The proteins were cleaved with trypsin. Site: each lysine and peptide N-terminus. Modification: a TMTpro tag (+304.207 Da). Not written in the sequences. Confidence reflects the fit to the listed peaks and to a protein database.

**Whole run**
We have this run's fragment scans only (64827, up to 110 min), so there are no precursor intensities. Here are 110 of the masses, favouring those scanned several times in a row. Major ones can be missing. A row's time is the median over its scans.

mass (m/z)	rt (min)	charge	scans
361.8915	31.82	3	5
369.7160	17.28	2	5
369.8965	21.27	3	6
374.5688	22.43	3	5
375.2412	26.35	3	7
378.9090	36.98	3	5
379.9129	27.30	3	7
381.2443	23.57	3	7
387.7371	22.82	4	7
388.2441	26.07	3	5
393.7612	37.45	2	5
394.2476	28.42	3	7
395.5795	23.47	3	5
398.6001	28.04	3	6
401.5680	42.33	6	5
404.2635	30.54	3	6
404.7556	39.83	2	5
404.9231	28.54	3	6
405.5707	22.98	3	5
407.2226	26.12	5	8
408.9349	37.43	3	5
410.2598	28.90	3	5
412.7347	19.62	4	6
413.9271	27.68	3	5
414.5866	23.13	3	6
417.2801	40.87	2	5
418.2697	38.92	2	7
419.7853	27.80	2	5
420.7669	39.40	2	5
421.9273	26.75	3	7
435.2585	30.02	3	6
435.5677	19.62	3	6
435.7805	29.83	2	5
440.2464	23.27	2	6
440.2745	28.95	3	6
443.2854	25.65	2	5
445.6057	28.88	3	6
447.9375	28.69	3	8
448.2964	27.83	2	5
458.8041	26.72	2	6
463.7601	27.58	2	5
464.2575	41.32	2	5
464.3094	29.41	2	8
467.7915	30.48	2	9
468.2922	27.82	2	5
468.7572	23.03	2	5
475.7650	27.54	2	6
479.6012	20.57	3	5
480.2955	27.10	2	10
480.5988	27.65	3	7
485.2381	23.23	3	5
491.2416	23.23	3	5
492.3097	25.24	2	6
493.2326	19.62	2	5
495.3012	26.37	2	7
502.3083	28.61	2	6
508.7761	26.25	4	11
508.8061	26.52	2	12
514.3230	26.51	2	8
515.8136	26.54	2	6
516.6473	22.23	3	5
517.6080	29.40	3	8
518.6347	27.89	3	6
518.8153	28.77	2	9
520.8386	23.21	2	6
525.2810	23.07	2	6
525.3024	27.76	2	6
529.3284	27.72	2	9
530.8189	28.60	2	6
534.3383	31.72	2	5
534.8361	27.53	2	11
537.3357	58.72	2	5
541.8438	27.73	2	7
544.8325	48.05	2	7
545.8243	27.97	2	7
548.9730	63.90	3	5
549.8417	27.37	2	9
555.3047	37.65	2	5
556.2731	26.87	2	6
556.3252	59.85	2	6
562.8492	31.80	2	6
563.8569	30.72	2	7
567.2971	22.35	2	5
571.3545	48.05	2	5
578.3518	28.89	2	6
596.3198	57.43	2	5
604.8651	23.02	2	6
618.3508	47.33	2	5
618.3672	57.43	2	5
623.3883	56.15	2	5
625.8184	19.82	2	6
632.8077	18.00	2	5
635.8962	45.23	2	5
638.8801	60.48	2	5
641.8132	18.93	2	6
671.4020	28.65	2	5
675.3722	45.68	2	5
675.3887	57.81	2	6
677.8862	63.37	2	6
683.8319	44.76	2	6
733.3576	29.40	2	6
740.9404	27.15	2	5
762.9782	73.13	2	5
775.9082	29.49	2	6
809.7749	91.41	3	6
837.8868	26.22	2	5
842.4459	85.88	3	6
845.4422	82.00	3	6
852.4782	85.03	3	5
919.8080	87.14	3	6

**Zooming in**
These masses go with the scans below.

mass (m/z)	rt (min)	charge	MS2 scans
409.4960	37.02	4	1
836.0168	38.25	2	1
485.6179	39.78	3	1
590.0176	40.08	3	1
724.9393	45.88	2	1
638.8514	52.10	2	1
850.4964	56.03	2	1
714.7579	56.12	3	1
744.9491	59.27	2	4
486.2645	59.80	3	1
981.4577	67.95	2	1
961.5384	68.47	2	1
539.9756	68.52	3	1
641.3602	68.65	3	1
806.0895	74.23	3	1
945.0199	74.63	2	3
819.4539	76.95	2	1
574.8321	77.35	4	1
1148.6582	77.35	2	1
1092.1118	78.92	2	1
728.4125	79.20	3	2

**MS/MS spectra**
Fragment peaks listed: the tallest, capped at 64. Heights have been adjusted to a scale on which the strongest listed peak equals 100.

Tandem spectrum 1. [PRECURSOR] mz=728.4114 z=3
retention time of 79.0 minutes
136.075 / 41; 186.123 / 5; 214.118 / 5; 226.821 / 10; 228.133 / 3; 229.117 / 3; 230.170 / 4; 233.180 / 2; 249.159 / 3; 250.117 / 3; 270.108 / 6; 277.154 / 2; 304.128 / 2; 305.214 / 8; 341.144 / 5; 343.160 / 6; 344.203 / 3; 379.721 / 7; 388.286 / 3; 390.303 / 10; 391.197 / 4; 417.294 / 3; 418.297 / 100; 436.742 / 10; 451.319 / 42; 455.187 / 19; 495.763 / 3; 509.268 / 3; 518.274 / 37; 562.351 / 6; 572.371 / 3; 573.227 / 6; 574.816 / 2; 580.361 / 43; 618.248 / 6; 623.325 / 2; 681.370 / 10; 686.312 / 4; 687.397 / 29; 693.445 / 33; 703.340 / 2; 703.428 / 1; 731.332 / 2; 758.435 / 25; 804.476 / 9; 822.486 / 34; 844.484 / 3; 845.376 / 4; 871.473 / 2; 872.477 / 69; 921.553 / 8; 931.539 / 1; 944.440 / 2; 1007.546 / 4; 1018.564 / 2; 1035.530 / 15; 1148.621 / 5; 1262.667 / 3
Interpreted peaks: 451.319 (y1); 580.361 (y2); 693.445 (y3); 822.486 (y4); 921.553 (y5); 418.297 (b1); 572.371 (b3); 687.397 (b4); 758.435 (b5); 872.477 (b6); 1035.530 (b7); 1148.621 (b8); 1262.667 (b9); 562.351 (y2-H2O); 804.476 (y4-H2O); 1018.564 (y6-NH3); 390.303 (a1); 844.484 (a6); 1007.546 (a7); 186.123 (internal NV-CO); 214.118 (internal NV); 228.133 (internal LN); 229.117 (internal VE); 249.159 (internal YL-CO); 270.108 (internal PGD); 277.154 (internal YL); 341.144 (internal PGDA); 343.160 (internal NVE); 391.197 (internal NYL); 455.187 (internal PGDAN); 618.248 (internal PGDANY); 136.075 (Y immonium); 305.214 (tag ion)
Best hit: IPGDANYLNVELEK (prob. 0.99)

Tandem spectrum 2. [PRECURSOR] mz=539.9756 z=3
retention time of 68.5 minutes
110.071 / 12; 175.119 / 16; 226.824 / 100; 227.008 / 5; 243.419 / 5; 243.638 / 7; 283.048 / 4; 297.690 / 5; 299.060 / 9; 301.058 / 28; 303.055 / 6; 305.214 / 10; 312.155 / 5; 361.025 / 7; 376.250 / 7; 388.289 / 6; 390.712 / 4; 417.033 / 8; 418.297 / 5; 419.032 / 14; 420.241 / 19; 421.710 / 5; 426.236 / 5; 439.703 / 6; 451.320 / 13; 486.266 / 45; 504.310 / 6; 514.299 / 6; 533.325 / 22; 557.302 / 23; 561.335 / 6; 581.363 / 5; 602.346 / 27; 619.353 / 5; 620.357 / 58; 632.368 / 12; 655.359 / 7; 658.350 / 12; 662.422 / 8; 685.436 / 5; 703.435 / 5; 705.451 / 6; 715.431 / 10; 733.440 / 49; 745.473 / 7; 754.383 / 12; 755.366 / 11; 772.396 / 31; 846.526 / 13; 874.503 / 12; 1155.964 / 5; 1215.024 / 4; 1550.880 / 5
Interpreted peaks: 175.119 (y1); 486.266 (y4); 243.638 (y4^2+); 557.302 (y5); 658.350 (y6); 772.396 (y7); 420.241 (b1); 533.325 (b2); 620.357 (b3); 733.440 (b4); 846.526 (b5); 754.383 (y7-H2O); 755.366 (y7-NH3); 602.346 (b3-H2O); 715.431 (b4-H2O); 312.155 (internal PVD); 305.214 (tag ion)
Best hit: DLSLINTAPVDR (prob. 0.99)

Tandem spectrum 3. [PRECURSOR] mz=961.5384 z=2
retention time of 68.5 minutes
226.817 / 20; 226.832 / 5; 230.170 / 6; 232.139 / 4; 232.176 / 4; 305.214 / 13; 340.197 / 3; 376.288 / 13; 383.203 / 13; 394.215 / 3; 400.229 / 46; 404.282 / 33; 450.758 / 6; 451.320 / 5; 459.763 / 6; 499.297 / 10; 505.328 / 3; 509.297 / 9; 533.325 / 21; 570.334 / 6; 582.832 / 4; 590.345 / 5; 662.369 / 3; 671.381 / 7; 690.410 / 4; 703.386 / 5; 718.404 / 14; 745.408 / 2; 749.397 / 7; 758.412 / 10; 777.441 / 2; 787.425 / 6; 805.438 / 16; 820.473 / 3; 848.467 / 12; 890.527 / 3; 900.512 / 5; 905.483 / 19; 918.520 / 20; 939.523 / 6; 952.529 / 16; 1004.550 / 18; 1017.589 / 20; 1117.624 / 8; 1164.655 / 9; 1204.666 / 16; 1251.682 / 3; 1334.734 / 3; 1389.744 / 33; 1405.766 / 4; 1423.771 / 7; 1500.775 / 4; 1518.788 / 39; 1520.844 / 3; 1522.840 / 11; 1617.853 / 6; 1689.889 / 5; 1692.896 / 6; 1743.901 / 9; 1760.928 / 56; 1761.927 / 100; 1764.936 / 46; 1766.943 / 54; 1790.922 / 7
Interpreted peaks: 232.139 (y2); 400.229 (y4); 499.297 (y5); 570.334 (y6); 671.381 (y7); 758.412 (y8); 905.483 (y9); 1004.550 (y10); 1117.624 (y11); 1204.666 (y12); 1389.744 (y14); 1518.788 (y15); 404.282 (b1); 533.325 (b2); 590.345 (b3); 718.404 (b4); 805.438 (b5); 918.520 (b6); 1017.589 (b7); 1164.655 (b8); 1251.682 (b9); 1423.771 (b11); 1522.840 (b12); 383.203 (y4-NH3); 1500.775 (y15-H2O); 787.425 (b5-H2O); 900.512 (b6-H2O); 1334.734 (b10-H2O); 1405.766 (b11-H2O); 376.288 (a1); 505.328 (a2); 690.410 (a4); 777.441 (a5); 890.527 (a6); 952.529 (prec-H2O^2+); 305.214 (tag ion)
Best hit: VEGQSIVFSTAVPAGR (prob. 0.99)

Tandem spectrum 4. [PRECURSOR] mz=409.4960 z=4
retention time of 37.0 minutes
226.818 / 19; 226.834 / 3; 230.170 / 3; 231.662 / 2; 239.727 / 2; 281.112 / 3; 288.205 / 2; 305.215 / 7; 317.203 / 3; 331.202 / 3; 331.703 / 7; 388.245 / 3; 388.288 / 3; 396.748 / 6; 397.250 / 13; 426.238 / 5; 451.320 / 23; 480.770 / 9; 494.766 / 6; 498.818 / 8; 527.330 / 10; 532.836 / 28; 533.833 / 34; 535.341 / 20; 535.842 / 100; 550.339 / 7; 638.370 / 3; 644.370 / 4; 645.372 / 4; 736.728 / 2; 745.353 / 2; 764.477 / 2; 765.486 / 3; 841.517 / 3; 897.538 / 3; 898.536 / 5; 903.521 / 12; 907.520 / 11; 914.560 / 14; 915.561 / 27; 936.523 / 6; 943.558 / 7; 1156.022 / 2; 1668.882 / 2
Interpreted peaks: 451.320 (y1); 898.536 (y5); 426.238 (b4^2+); 494.766 (b5^2+); 305.215 (tag ion)
Best hit: REFNHPVK (prob. 0.70); other (prob. 0.30)

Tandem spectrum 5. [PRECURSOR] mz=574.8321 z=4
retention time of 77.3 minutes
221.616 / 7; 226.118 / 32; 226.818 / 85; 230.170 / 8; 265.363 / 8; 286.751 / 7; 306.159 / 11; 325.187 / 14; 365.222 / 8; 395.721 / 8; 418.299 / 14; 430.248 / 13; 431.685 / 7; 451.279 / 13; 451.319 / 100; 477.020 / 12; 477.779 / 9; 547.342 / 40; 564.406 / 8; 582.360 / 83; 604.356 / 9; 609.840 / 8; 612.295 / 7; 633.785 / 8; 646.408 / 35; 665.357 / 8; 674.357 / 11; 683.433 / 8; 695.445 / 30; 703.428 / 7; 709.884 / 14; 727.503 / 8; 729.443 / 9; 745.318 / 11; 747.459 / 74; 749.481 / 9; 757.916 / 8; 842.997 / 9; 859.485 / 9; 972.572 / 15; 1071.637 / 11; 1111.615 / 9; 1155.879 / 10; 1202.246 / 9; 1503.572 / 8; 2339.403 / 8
Interpreted peaks: 451.319 (y1); 582.360 (y2); 695.445 (y3); 418.299 (b1); 547.342 (b2); 646.408 (b3); 747.459 (b4); 972.572 (b6); 1071.637 (b7); 729.443 (b4-H2O); 226.118 (internal PQ); 325.187 (internal PQV); 612.295 (internal PQVTAD)
Best hit: LEVTPQVTADGSVIMK (prob. 0.99)

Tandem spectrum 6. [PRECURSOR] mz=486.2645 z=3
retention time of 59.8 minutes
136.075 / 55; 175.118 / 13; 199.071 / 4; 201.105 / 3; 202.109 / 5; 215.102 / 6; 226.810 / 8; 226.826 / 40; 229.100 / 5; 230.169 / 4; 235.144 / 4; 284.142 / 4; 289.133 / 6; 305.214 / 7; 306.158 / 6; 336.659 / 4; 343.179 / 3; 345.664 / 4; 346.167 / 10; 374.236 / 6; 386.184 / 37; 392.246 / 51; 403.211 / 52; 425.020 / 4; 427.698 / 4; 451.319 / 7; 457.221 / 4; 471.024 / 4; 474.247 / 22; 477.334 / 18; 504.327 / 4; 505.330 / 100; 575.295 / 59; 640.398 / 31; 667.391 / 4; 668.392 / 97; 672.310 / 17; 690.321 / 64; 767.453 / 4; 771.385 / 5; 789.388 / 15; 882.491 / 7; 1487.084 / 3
Interpreted peaks: 175.118 (y1); 306.158 (y2); 403.211 (y3); 202.109 (y3^2+); 474.247 (y4); 575.295 (y5); 690.321 (y6); 345.664 (y6^2+); 789.388 (y7); 392.246 (b1); 505.330 (b2); 668.392 (b3); 767.453 (b4); 882.491 (b5); 289.133 (y2-NH3); 386.184 (y3-NH3); 457.221 (y4-NH3); 672.310 (y6-H2O); 336.659 (y6-H2O^2+); 771.385 (y7-H2O); 477.334 (a2); 640.398 (a3); 201.105 (internal PM-CO); 215.102 (internal VD); 229.100 (internal PM); 136.075 (Y immonium); 305.214 (tag ion)
Best hit: SLYVDTAPMR (prob. 0.99)

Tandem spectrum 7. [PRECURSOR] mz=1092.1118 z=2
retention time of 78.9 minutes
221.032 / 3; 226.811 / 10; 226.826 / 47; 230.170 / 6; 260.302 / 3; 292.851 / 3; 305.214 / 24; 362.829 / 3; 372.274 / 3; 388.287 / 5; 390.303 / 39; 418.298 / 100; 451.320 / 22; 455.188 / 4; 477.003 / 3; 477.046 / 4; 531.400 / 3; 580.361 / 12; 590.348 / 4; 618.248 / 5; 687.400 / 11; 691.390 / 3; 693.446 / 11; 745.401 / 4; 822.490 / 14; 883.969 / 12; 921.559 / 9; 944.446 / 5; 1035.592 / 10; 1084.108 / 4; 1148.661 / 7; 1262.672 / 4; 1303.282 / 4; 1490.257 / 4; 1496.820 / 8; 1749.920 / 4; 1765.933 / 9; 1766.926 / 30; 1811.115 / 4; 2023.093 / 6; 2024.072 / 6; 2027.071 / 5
The same neutral mass as scan 1, in a different charge state and at about the same time. Recurring here: scan 1's b1, b4, b9, y1, y2, y3, y4 and y5.
Interpreted peaks: 451.320 (y1); 580.361 (y2); 693.446 (y3); 822.490 (y4); 921.559 (y5); 1035.592 (y6); 1496.820 (y10); 1765.933 (y13); 418.298 (b1); 687.400 (b4); 1262.672 (b9); 390.303 (a1); 455.188 (internal PGDAN); 618.248 (internal PGDANY); 305.214 (tag ion)
Best hit: IPGDANYLNVELEK (prob. 0.99)

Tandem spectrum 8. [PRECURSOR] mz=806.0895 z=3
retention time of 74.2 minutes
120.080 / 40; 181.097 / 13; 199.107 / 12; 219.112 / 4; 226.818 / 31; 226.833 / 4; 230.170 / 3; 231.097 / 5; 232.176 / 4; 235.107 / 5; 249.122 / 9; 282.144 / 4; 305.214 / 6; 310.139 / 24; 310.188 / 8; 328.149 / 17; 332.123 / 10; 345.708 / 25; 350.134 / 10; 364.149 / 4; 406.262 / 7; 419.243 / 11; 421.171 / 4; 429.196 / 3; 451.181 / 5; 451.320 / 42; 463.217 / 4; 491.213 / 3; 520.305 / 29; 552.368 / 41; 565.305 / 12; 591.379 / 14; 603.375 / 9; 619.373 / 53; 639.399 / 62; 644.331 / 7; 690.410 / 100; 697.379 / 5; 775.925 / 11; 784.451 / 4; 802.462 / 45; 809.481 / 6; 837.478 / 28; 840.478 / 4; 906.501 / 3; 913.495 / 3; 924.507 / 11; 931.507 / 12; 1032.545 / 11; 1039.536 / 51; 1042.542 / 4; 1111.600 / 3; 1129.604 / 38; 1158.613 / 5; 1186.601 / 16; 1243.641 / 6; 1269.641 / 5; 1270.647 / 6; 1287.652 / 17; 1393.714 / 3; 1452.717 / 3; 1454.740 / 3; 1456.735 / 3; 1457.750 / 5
Interpreted peaks: 451.320 (y1); 552.368 (y2); 639.399 (y3); 802.462 (y4); 931.507 (y5); 1032.545 (y6); 1129.604 (y7); 565.305 (y7^2+); 406.262 (b1); 520.305 (b2); 619.373 (b3); 690.410 (b4); 837.478 (b5); 924.507 (b6); 1039.536 (b7); 1186.601 (b8); 1287.652 (b9); 784.451 (y4-H2O); 913.495 (y5-H2O); 1111.600 (y7-H2O); 906.501 (b6-H2O); 1269.641 (b9-H2O); 591.379 (a3); 809.481 (a5); 1158.613 (a8); 181.097 (internal TP-H2O); 199.107 (internal TP); 219.112 (internal AF); 231.097 (internal TE); 235.107 (internal FS); 249.122 (internal FT); 310.139 (internal PTE-H2O); 328.149 (internal PTE); 332.123 (internal FSD-H2O); 350.134 (internal FSD); 364.149 (internal DFT); 421.171 (internal AFSD); 429.196 (internal TPTE); 451.181 (internal SDFT); 491.213 (internal PTEY); 120.080 (F immonium); 305.214 (tag ion); 1270.647 (b9-H2O iso1)
Best hit: TNVAFSDFTPTEYSTK (prob. 0.99)

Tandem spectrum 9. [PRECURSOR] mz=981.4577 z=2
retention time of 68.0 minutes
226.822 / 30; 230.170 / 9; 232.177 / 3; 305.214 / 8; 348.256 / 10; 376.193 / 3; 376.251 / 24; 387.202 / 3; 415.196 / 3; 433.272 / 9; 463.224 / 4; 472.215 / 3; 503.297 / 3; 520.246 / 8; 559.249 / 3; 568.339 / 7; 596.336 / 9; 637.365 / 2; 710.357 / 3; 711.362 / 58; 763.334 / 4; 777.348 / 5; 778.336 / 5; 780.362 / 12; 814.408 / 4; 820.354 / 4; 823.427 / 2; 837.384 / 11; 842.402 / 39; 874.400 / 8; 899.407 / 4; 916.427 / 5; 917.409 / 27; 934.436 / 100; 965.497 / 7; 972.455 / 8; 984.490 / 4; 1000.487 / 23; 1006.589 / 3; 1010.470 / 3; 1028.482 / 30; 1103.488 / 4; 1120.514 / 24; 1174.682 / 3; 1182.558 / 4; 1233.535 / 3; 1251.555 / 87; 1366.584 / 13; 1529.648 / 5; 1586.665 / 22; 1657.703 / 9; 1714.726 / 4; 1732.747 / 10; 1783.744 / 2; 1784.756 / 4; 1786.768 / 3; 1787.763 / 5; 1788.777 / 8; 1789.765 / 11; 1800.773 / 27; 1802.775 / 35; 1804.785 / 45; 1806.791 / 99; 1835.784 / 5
Interpreted peaks: 376.193 (y4); 463.224 (y5); 520.246 (y6); 780.362 (y8); 837.384 (y9); 934.436 (y10); 1120.514 (y11); 1251.555 (y12); 1366.584 (y13); 1529.648 (y14); 1586.665 (y15); 376.251 (b1); 433.272 (b2); 596.336 (b3); 711.362 (b4); 842.402 (b5); 1028.482 (b6); 1182.558 (b8); 763.334 (y8-NH3); 820.354 (y9-NH3); 916.427 (y10-H2O); 917.409 (y10-NH3); 1103.488 (y11-NH3); 1233.535 (y12-H2O); 1010.470 (b6-H2O); 348.256 (a1); 568.339 (a3); 814.408 (a5); 1000.487 (a6); 972.455 (prec-H2O^2+); 415.196 (internal PGPY); 472.215 (internal PGPYG); 559.249 (internal PGPYGS); 305.214 (tag ion)
Best hit: AGYDMWPGPYGSGGSR (prob. 0.99)

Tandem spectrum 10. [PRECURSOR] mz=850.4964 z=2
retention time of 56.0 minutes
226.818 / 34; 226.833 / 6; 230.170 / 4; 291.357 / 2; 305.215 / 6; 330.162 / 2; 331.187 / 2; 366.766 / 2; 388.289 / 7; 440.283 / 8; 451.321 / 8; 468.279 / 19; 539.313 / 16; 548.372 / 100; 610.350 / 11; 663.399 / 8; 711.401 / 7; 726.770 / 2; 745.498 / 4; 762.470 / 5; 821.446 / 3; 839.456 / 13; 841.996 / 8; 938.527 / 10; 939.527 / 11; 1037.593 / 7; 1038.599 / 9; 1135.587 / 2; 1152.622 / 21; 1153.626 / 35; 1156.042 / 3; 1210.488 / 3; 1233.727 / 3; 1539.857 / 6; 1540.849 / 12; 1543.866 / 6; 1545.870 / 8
Interpreted peaks: 451.321 (y1); 548.372 (y2); 663.399 (y3); 762.470 (y4); 468.279 (b1); 539.313 (b2); 610.350 (b3); 711.401 (b4); 839.456 (b5); 938.527 (b6); 1037.593 (b7); 1152.622 (b8); 821.446 (b5-H2O); 1135.587 (b8-NH3); 440.283 (a1); 841.996 (prec-NH3^2+); 305.215 (tag ion); 939.527 (b6 iso1); 1038.599 (b7 iso1)
Best hit: YAATQVVDPK (prob. 0.99)

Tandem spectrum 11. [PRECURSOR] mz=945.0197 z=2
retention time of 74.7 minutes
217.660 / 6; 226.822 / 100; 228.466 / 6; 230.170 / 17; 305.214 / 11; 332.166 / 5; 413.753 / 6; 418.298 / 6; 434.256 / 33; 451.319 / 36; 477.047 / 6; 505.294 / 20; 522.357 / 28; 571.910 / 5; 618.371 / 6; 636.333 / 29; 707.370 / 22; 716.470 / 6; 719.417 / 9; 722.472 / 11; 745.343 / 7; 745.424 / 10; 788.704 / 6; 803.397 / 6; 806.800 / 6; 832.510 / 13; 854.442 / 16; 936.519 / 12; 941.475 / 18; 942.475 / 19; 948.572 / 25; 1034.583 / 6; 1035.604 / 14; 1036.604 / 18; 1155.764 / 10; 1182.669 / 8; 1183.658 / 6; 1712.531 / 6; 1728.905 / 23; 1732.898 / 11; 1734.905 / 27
Interpreted peaks: 451.319 (y1); 522.357 (y2); 722.472 (y4); 948.572 (y6); 1035.604 (y7); 1182.669 (y8); 434.256 (b1); 505.294 (b2); 636.333 (b3); 707.370 (b4); 854.442 (b5); 941.475 (b6); 936.519 (prec-NH3^2+); 305.214 (tag ion); 942.475 (b6 iso1); 1036.604 (y7 iso1)
Best hit: EAMAFSPESLAK (prob. 0.99)

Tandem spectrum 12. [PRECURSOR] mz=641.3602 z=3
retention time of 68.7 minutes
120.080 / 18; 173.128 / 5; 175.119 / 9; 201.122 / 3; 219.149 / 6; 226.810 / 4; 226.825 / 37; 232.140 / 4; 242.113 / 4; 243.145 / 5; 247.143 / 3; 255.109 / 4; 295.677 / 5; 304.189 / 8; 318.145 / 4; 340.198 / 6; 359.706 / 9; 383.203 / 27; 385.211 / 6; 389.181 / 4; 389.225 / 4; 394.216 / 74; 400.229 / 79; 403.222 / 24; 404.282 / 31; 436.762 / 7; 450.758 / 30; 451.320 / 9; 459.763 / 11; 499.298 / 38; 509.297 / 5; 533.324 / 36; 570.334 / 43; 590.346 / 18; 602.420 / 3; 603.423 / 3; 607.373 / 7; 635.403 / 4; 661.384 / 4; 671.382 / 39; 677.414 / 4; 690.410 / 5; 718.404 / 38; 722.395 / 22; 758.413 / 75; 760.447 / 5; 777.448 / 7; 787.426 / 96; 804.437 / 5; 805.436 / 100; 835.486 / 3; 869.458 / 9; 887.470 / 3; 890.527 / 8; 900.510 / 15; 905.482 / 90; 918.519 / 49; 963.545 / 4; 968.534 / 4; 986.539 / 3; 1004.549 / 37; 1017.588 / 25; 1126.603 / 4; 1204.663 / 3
The same neutral mass as scan 3, at another charge and at about the same time. Shared peaks include scan 3's y4, y5, y6, y7, y8, y9, y10 and y12.
Interpreted peaks: 175.119 (y1); 232.140 (y2); 400.229 (y4); 499.298 (y5); 570.334 (y6); 671.382 (y7); 758.413 (y8); 905.482 (y9); 1004.549 (y10); 1204.663 (y12); 404.282 (b1); 533.324 (b2); 590.346 (b3); 718.404 (b4); 805.436 (b5); 918.519 (b6); 1017.588 (b7); 383.203 (y4-NH3); 887.470 (y9-H2O); 986.539 (y10-H2O); 787.426 (b5-H2O); 900.510 (b6-H2O); 690.410 (a4); 890.527 (a6); 173.128 (internal SI-CO); 201.122 (internal SI); 219.149 (internal VF-CO); 247.143 (internal VF); 120.080 (F immonium)
Best hit: VEGQSIVFSTAVPAGR (prob. 0.99)

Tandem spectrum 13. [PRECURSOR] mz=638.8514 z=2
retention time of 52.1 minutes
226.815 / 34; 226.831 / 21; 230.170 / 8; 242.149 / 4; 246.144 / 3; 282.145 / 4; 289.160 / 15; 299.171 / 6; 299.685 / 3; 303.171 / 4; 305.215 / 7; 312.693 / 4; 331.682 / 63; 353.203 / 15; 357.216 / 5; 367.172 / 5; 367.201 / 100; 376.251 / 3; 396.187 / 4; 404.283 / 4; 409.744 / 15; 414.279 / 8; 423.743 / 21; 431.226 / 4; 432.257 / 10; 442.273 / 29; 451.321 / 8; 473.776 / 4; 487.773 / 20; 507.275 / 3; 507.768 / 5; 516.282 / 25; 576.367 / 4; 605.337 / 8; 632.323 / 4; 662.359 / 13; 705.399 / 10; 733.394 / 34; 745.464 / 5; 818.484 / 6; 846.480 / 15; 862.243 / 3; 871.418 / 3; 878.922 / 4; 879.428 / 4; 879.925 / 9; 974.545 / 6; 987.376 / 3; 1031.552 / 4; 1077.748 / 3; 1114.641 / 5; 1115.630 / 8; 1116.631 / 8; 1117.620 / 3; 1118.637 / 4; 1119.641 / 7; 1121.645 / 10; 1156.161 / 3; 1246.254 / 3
Interpreted peaks: 246.144 (y2); 431.226 (y4); 442.273 (b1); 605.337 (b2); 662.359 (b3); 733.394 (b4); 367.201 (b4^2+); 846.480 (b5); 423.743 (b5^2+); 974.545 (b6); 487.773 (b6^2+); 1031.552 (b7); 516.282 (b7^2+); 507.275 (b7-H2O^2+); 507.768 (b7-NH3^2+); 414.279 (a1); 705.399 (a4); 818.484 (a5); 242.149 (internal LQ); 299.171 (internal LQG); 305.215 (tag ion)
Best hit: HYGALQGLN (prob. 0.99)

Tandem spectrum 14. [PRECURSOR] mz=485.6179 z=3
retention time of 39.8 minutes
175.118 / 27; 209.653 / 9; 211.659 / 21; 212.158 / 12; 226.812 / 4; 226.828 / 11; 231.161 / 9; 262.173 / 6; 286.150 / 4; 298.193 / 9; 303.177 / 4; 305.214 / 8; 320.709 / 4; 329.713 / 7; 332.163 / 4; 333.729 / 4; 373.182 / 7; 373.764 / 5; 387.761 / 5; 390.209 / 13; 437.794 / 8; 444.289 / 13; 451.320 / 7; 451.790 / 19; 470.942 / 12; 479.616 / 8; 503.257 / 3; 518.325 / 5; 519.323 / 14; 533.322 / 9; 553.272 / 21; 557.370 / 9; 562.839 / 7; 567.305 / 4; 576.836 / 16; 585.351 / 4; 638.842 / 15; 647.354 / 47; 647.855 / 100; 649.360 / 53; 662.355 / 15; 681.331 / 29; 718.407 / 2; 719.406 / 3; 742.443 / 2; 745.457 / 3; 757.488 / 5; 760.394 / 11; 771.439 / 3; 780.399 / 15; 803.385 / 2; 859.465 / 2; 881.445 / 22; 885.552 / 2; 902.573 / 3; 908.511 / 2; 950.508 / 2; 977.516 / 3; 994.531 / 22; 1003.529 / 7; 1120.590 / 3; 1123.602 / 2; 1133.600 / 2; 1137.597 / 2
Interpreted peaks: 175.118 (y1); 303.177 (y2); 390.209 (y3); 553.272 (y4); 681.331 (y5); 780.399 (y6); 881.445 (y7); 994.531 (y8); 231.161 (b1^2+); 387.761 (b4^2+); 902.573 (b5); 451.790 (b5^2+); 533.322 (b6^2+); 576.836 (b7^2+); 286.150 (y2-NH3); 373.182 (y3-NH3); 332.163 (y5-H2O^2+); 557.370 (b2-NH3); 329.713 (b3-NH3^2+); 757.488 (b4-NH3); 885.552 (b5-NH3); 479.616 (prec-H2O^3+); 305.214 (tag ion)
Best hit: RITVQYSQR (prob. 0.99)

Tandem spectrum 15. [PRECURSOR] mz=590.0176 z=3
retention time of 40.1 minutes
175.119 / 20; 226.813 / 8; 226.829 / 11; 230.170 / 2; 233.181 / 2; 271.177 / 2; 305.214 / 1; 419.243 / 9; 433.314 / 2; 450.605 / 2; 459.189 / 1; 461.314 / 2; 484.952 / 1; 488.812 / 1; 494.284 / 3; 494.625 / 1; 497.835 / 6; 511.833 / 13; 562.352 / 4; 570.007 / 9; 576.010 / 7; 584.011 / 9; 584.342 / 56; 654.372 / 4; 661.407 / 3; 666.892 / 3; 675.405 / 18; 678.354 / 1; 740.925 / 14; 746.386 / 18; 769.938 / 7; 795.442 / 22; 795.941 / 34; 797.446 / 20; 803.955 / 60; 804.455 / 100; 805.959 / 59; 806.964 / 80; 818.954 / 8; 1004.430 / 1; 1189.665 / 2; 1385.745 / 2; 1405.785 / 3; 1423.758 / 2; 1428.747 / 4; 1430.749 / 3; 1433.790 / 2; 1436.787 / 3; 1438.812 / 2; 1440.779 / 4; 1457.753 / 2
Interpreted peaks: 175.119 (y1); 419.243 (y3); 746.386 (y6); 654.372 (y8^2+); 461.314 (b1); 511.833 (b3^2+); 675.405 (b6^2+); 740.925 (b7^2+); 271.177 (y2-NH3); 666.892 (b6-NH3^2+); 584.011 (prec-H2O^3+); 584.342 (prec-NH3^3+); 459.189 (internal PTEM); 305.214 (tag ion)
Best hit: RKEPTEMIR (prob. 0.98)

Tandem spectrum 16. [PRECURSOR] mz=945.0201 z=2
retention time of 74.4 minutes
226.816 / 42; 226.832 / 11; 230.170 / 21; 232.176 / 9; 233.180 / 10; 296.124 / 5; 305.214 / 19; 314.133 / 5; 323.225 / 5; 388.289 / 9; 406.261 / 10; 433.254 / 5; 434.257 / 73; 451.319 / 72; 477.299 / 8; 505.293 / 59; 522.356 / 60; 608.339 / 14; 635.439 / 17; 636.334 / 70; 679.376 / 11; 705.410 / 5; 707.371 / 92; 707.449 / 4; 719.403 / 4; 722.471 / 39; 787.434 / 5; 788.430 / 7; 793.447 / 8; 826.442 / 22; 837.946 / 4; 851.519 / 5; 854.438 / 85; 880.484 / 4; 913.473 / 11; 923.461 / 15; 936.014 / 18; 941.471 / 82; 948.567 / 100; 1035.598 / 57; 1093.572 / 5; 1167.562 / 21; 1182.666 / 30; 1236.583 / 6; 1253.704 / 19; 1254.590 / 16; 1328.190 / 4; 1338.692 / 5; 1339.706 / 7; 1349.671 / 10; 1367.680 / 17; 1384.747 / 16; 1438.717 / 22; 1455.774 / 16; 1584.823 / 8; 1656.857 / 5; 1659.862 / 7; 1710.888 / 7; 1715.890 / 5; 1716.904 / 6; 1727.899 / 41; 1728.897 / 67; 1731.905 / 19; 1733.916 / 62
The same precursor as scan 11 and at about the same time. Shared peaks include that scan's b5, b6, y1, y2, y4, y6, y7 and y8.
Interpreted peaks: 451.319 (y1); 522.356 (y2); 635.439 (y3); 722.471 (y4); 851.519 (y5); 948.567 (y6); 1035.598 (y7); 1182.666 (y8); 1253.704 (y9); 1384.747 (y10); 1455.774 (y11); 434.257 (b1); 505.293 (b2); 636.334 (b3); 707.371 (b4); 854.438 (b5); 941.471 (b6); 1167.562 (b8); 1254.590 (b9); 1367.680 (b10); 1438.717 (b11); 923.461 (b6-H2O); 1236.583 (b9-H2O); 1349.671 (b10-H2O); 406.261 (a1); 477.299 (a2); 608.339 (a3); 679.376 (a4); 826.442 (a5); 913.473 (a6); 936.014 (prec-H2O^2+); 296.124 (internal SPE-H2O); 314.133 (internal SPE); 305.214 (tag ion)
Best hit: EAMAFSPESLAK (prob. 0.99)

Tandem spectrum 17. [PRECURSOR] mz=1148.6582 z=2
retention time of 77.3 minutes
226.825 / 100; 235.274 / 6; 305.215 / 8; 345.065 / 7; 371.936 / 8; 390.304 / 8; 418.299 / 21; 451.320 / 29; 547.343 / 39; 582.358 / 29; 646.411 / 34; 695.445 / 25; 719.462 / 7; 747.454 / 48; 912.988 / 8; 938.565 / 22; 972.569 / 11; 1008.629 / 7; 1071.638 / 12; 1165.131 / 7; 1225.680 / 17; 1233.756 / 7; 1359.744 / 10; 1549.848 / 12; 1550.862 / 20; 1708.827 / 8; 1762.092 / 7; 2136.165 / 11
Same neutral mass as scan 5, at another charge and at about the same time. The peaks in common include scan 5's b2, b3, b4, b6, b7, y1, y2 and y3.
Interpreted peaks: 451.320 (y1); 582.358 (y2); 695.445 (y3); 938.565 (y6); 1225.680 (y9); 1549.848 (y12); 418.299 (b1); 547.343 (b2); 646.411 (b3); 747.454 (b4); 972.569 (b6); 1071.638 (b7); 390.304 (a1); 719.462 (a4); 305.215 (tag ion); 1550.862 (y12 iso1)
Best hit: LEVTPQVTADGSVIMK (prob. 0.99)

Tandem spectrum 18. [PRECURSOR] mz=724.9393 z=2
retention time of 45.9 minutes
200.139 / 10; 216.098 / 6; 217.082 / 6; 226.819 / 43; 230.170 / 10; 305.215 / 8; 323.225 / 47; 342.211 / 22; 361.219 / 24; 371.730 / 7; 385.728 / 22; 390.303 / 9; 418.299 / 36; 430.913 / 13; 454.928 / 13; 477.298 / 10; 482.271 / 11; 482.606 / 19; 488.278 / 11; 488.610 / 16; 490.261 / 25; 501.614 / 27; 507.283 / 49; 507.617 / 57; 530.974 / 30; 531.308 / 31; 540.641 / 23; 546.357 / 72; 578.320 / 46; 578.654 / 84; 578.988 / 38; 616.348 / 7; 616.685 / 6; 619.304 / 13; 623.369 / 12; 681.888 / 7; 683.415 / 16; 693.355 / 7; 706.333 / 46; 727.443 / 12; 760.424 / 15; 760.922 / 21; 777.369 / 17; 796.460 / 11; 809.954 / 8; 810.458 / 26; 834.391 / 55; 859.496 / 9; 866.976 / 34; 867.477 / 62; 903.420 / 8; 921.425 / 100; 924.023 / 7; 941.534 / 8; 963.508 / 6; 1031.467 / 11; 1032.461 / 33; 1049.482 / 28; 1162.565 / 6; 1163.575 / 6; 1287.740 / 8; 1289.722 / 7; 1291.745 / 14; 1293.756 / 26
Interpreted peaks: 623.369 (y3); 859.496 (y5); 477.298 (b2); 727.443 (b4); 941.534 (b6); 305.215 (tag ion)
Best hit: ATIHVDGK (prob. 0.90)

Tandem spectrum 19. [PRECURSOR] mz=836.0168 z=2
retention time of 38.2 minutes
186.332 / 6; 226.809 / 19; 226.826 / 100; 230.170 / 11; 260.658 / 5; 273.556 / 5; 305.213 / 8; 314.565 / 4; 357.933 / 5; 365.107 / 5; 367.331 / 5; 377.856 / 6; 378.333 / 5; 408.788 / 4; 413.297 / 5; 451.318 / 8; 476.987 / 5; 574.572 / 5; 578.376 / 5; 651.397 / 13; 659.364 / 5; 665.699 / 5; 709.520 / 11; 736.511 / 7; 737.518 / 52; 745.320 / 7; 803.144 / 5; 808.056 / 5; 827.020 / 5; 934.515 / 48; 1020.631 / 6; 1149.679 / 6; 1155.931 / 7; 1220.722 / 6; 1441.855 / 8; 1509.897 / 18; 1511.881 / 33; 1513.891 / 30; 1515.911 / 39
Interpreted peaks: 451.318 (y1); 651.397 (y3); 934.515 (y6); 737.518 (b1); 1020.631 (b4); 1149.679 (b5); 1220.722 (b6); 709.520 (a1); 827.020 (prec-H2O^2+); 305.213 (tag ion)
Best hit: KPADEAK (prob. 0.80); other (prob. 0.20)

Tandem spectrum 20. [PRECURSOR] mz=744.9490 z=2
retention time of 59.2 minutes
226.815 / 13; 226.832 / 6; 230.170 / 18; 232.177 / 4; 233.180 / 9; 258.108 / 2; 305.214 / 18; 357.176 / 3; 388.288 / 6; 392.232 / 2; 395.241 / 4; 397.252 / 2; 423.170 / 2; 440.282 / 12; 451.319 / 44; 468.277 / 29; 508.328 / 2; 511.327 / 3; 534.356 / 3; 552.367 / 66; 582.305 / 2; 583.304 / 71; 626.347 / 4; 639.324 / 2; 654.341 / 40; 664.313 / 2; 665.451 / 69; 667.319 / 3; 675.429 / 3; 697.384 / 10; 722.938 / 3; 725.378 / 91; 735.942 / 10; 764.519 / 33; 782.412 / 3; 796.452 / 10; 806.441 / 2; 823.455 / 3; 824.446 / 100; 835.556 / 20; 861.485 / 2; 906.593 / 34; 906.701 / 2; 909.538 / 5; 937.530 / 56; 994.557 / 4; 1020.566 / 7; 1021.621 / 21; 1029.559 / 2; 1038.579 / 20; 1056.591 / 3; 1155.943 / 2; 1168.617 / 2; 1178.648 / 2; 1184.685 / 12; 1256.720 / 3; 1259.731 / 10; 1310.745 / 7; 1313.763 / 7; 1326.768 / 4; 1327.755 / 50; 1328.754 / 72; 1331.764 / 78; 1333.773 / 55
Interpreted peaks: 451.319 (y1); 552.367 (y2); 665.451 (y3); 764.519 (y4); 835.556 (y5); 906.593 (y6); 1021.621 (y7); 468.277 (b1); 583.304 (b2); 654.341 (b3); 725.378 (b4); 824.446 (b5); 937.530 (b6); 1038.579 (b7); 534.356 (y2-H2O); 806.441 (b5-H2O); 1020.566 (b7-H2O); 440.282 (a1); 626.347 (a3); 697.384 (a4); 796.452 (a5); 909.538 (a6); 735.942 (prec-H2O^2+); 258.108 (internal DAA); 357.176 (internal DAAV); 305.214 (tag ion)
Best hit: YDAAVITK (prob. 0.99)

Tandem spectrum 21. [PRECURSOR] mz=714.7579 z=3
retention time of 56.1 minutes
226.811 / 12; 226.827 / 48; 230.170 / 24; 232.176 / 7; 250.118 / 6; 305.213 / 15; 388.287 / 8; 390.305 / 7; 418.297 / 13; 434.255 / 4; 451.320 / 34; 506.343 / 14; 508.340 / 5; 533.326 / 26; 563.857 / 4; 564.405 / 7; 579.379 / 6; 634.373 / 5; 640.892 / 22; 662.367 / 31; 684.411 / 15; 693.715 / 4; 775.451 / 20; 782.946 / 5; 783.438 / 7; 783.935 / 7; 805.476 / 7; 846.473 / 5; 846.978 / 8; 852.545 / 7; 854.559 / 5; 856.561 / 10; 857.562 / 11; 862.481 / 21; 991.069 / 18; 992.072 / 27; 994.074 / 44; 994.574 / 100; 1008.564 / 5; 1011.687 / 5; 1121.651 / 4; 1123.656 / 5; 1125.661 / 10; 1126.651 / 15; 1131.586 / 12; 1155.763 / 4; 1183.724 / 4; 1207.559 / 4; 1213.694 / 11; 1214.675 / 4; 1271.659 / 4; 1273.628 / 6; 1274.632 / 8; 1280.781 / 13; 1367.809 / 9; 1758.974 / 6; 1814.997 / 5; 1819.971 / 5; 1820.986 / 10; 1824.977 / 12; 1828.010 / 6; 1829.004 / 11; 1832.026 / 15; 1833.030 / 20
Interpreted peaks: 451.320 (y1); 579.379 (y2); 1011.687 (y3); 506.343 (y3^2+); 563.857 (y4^2+); 1183.724 (y5); 1280.781 (y6); 640.892 (y6^2+); 1367.809 (y7); 684.411 (y7^2+); 805.476 (y9^2+); 418.297 (b1); 533.326 (b2); 662.367 (b3); 775.451 (b4); 862.481 (b5); 1131.586 (b8); 846.473 (b10^2+); 390.305 (a1); 634.373 (a3); 305.213 (tag ion); 846.978 (b10^2+ iso1)
Best hit: LDEISPGDKQK (prob. 0.99)

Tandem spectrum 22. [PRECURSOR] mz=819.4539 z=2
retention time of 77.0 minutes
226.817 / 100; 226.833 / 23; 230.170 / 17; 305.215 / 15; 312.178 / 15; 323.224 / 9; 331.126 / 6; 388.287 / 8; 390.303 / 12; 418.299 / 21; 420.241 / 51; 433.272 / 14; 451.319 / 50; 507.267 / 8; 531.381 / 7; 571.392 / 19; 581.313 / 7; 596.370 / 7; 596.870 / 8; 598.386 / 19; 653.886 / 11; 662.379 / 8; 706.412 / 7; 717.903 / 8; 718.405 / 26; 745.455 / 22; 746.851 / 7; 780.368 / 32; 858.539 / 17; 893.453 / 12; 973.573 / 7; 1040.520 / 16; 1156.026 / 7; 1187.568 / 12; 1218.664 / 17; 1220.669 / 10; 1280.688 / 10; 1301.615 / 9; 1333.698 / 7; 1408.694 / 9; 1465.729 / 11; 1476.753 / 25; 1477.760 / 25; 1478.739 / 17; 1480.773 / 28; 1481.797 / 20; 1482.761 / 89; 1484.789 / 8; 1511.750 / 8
Interpreted peaks: 451.319 (y1); 598.386 (y2); 745.455 (y3); 858.539 (y4); 973.573 (y5); 1218.664 (y8); 420.241 (b1); 507.267 (b2); 780.368 (b5); 893.453 (b6); 1040.520 (b7); 305.215 (tag ion)
Best hit: N(deam)SSADLFFK (prob. 0.99)

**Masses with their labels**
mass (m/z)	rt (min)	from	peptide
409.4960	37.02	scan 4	REFNHPVK (uncertain)
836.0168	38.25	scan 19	KPADEAK (uncertain)
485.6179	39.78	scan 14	RITVQYSQR
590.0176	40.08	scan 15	RKEPTEMIR
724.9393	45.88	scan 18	ATIHVDGK
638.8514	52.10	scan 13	HYGALQGLN
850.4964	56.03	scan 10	YAATQVVDPK
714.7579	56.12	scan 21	LDEISPGDKQK
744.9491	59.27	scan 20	YDAAVITK
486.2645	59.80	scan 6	SLYVDTAPMR
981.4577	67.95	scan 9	AGYDMWPGPYGSGGSR
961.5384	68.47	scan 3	VEGQSIVFSTAVPAGR
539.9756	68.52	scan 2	DLSLINTAPVDR
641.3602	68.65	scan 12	VEGQSIVFSTAVPAGR
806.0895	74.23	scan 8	TNVAFSDFTPTEYSTK
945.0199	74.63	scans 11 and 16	EAMAFSPESLAK
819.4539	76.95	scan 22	N(deam)SSADLFFK
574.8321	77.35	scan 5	LEVTPQVTADGSVIMK
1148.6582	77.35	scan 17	LEVTPQVTADGSVIMK
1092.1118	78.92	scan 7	IPGDANYLNVELEK
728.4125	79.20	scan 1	IPGDANYLNVELEK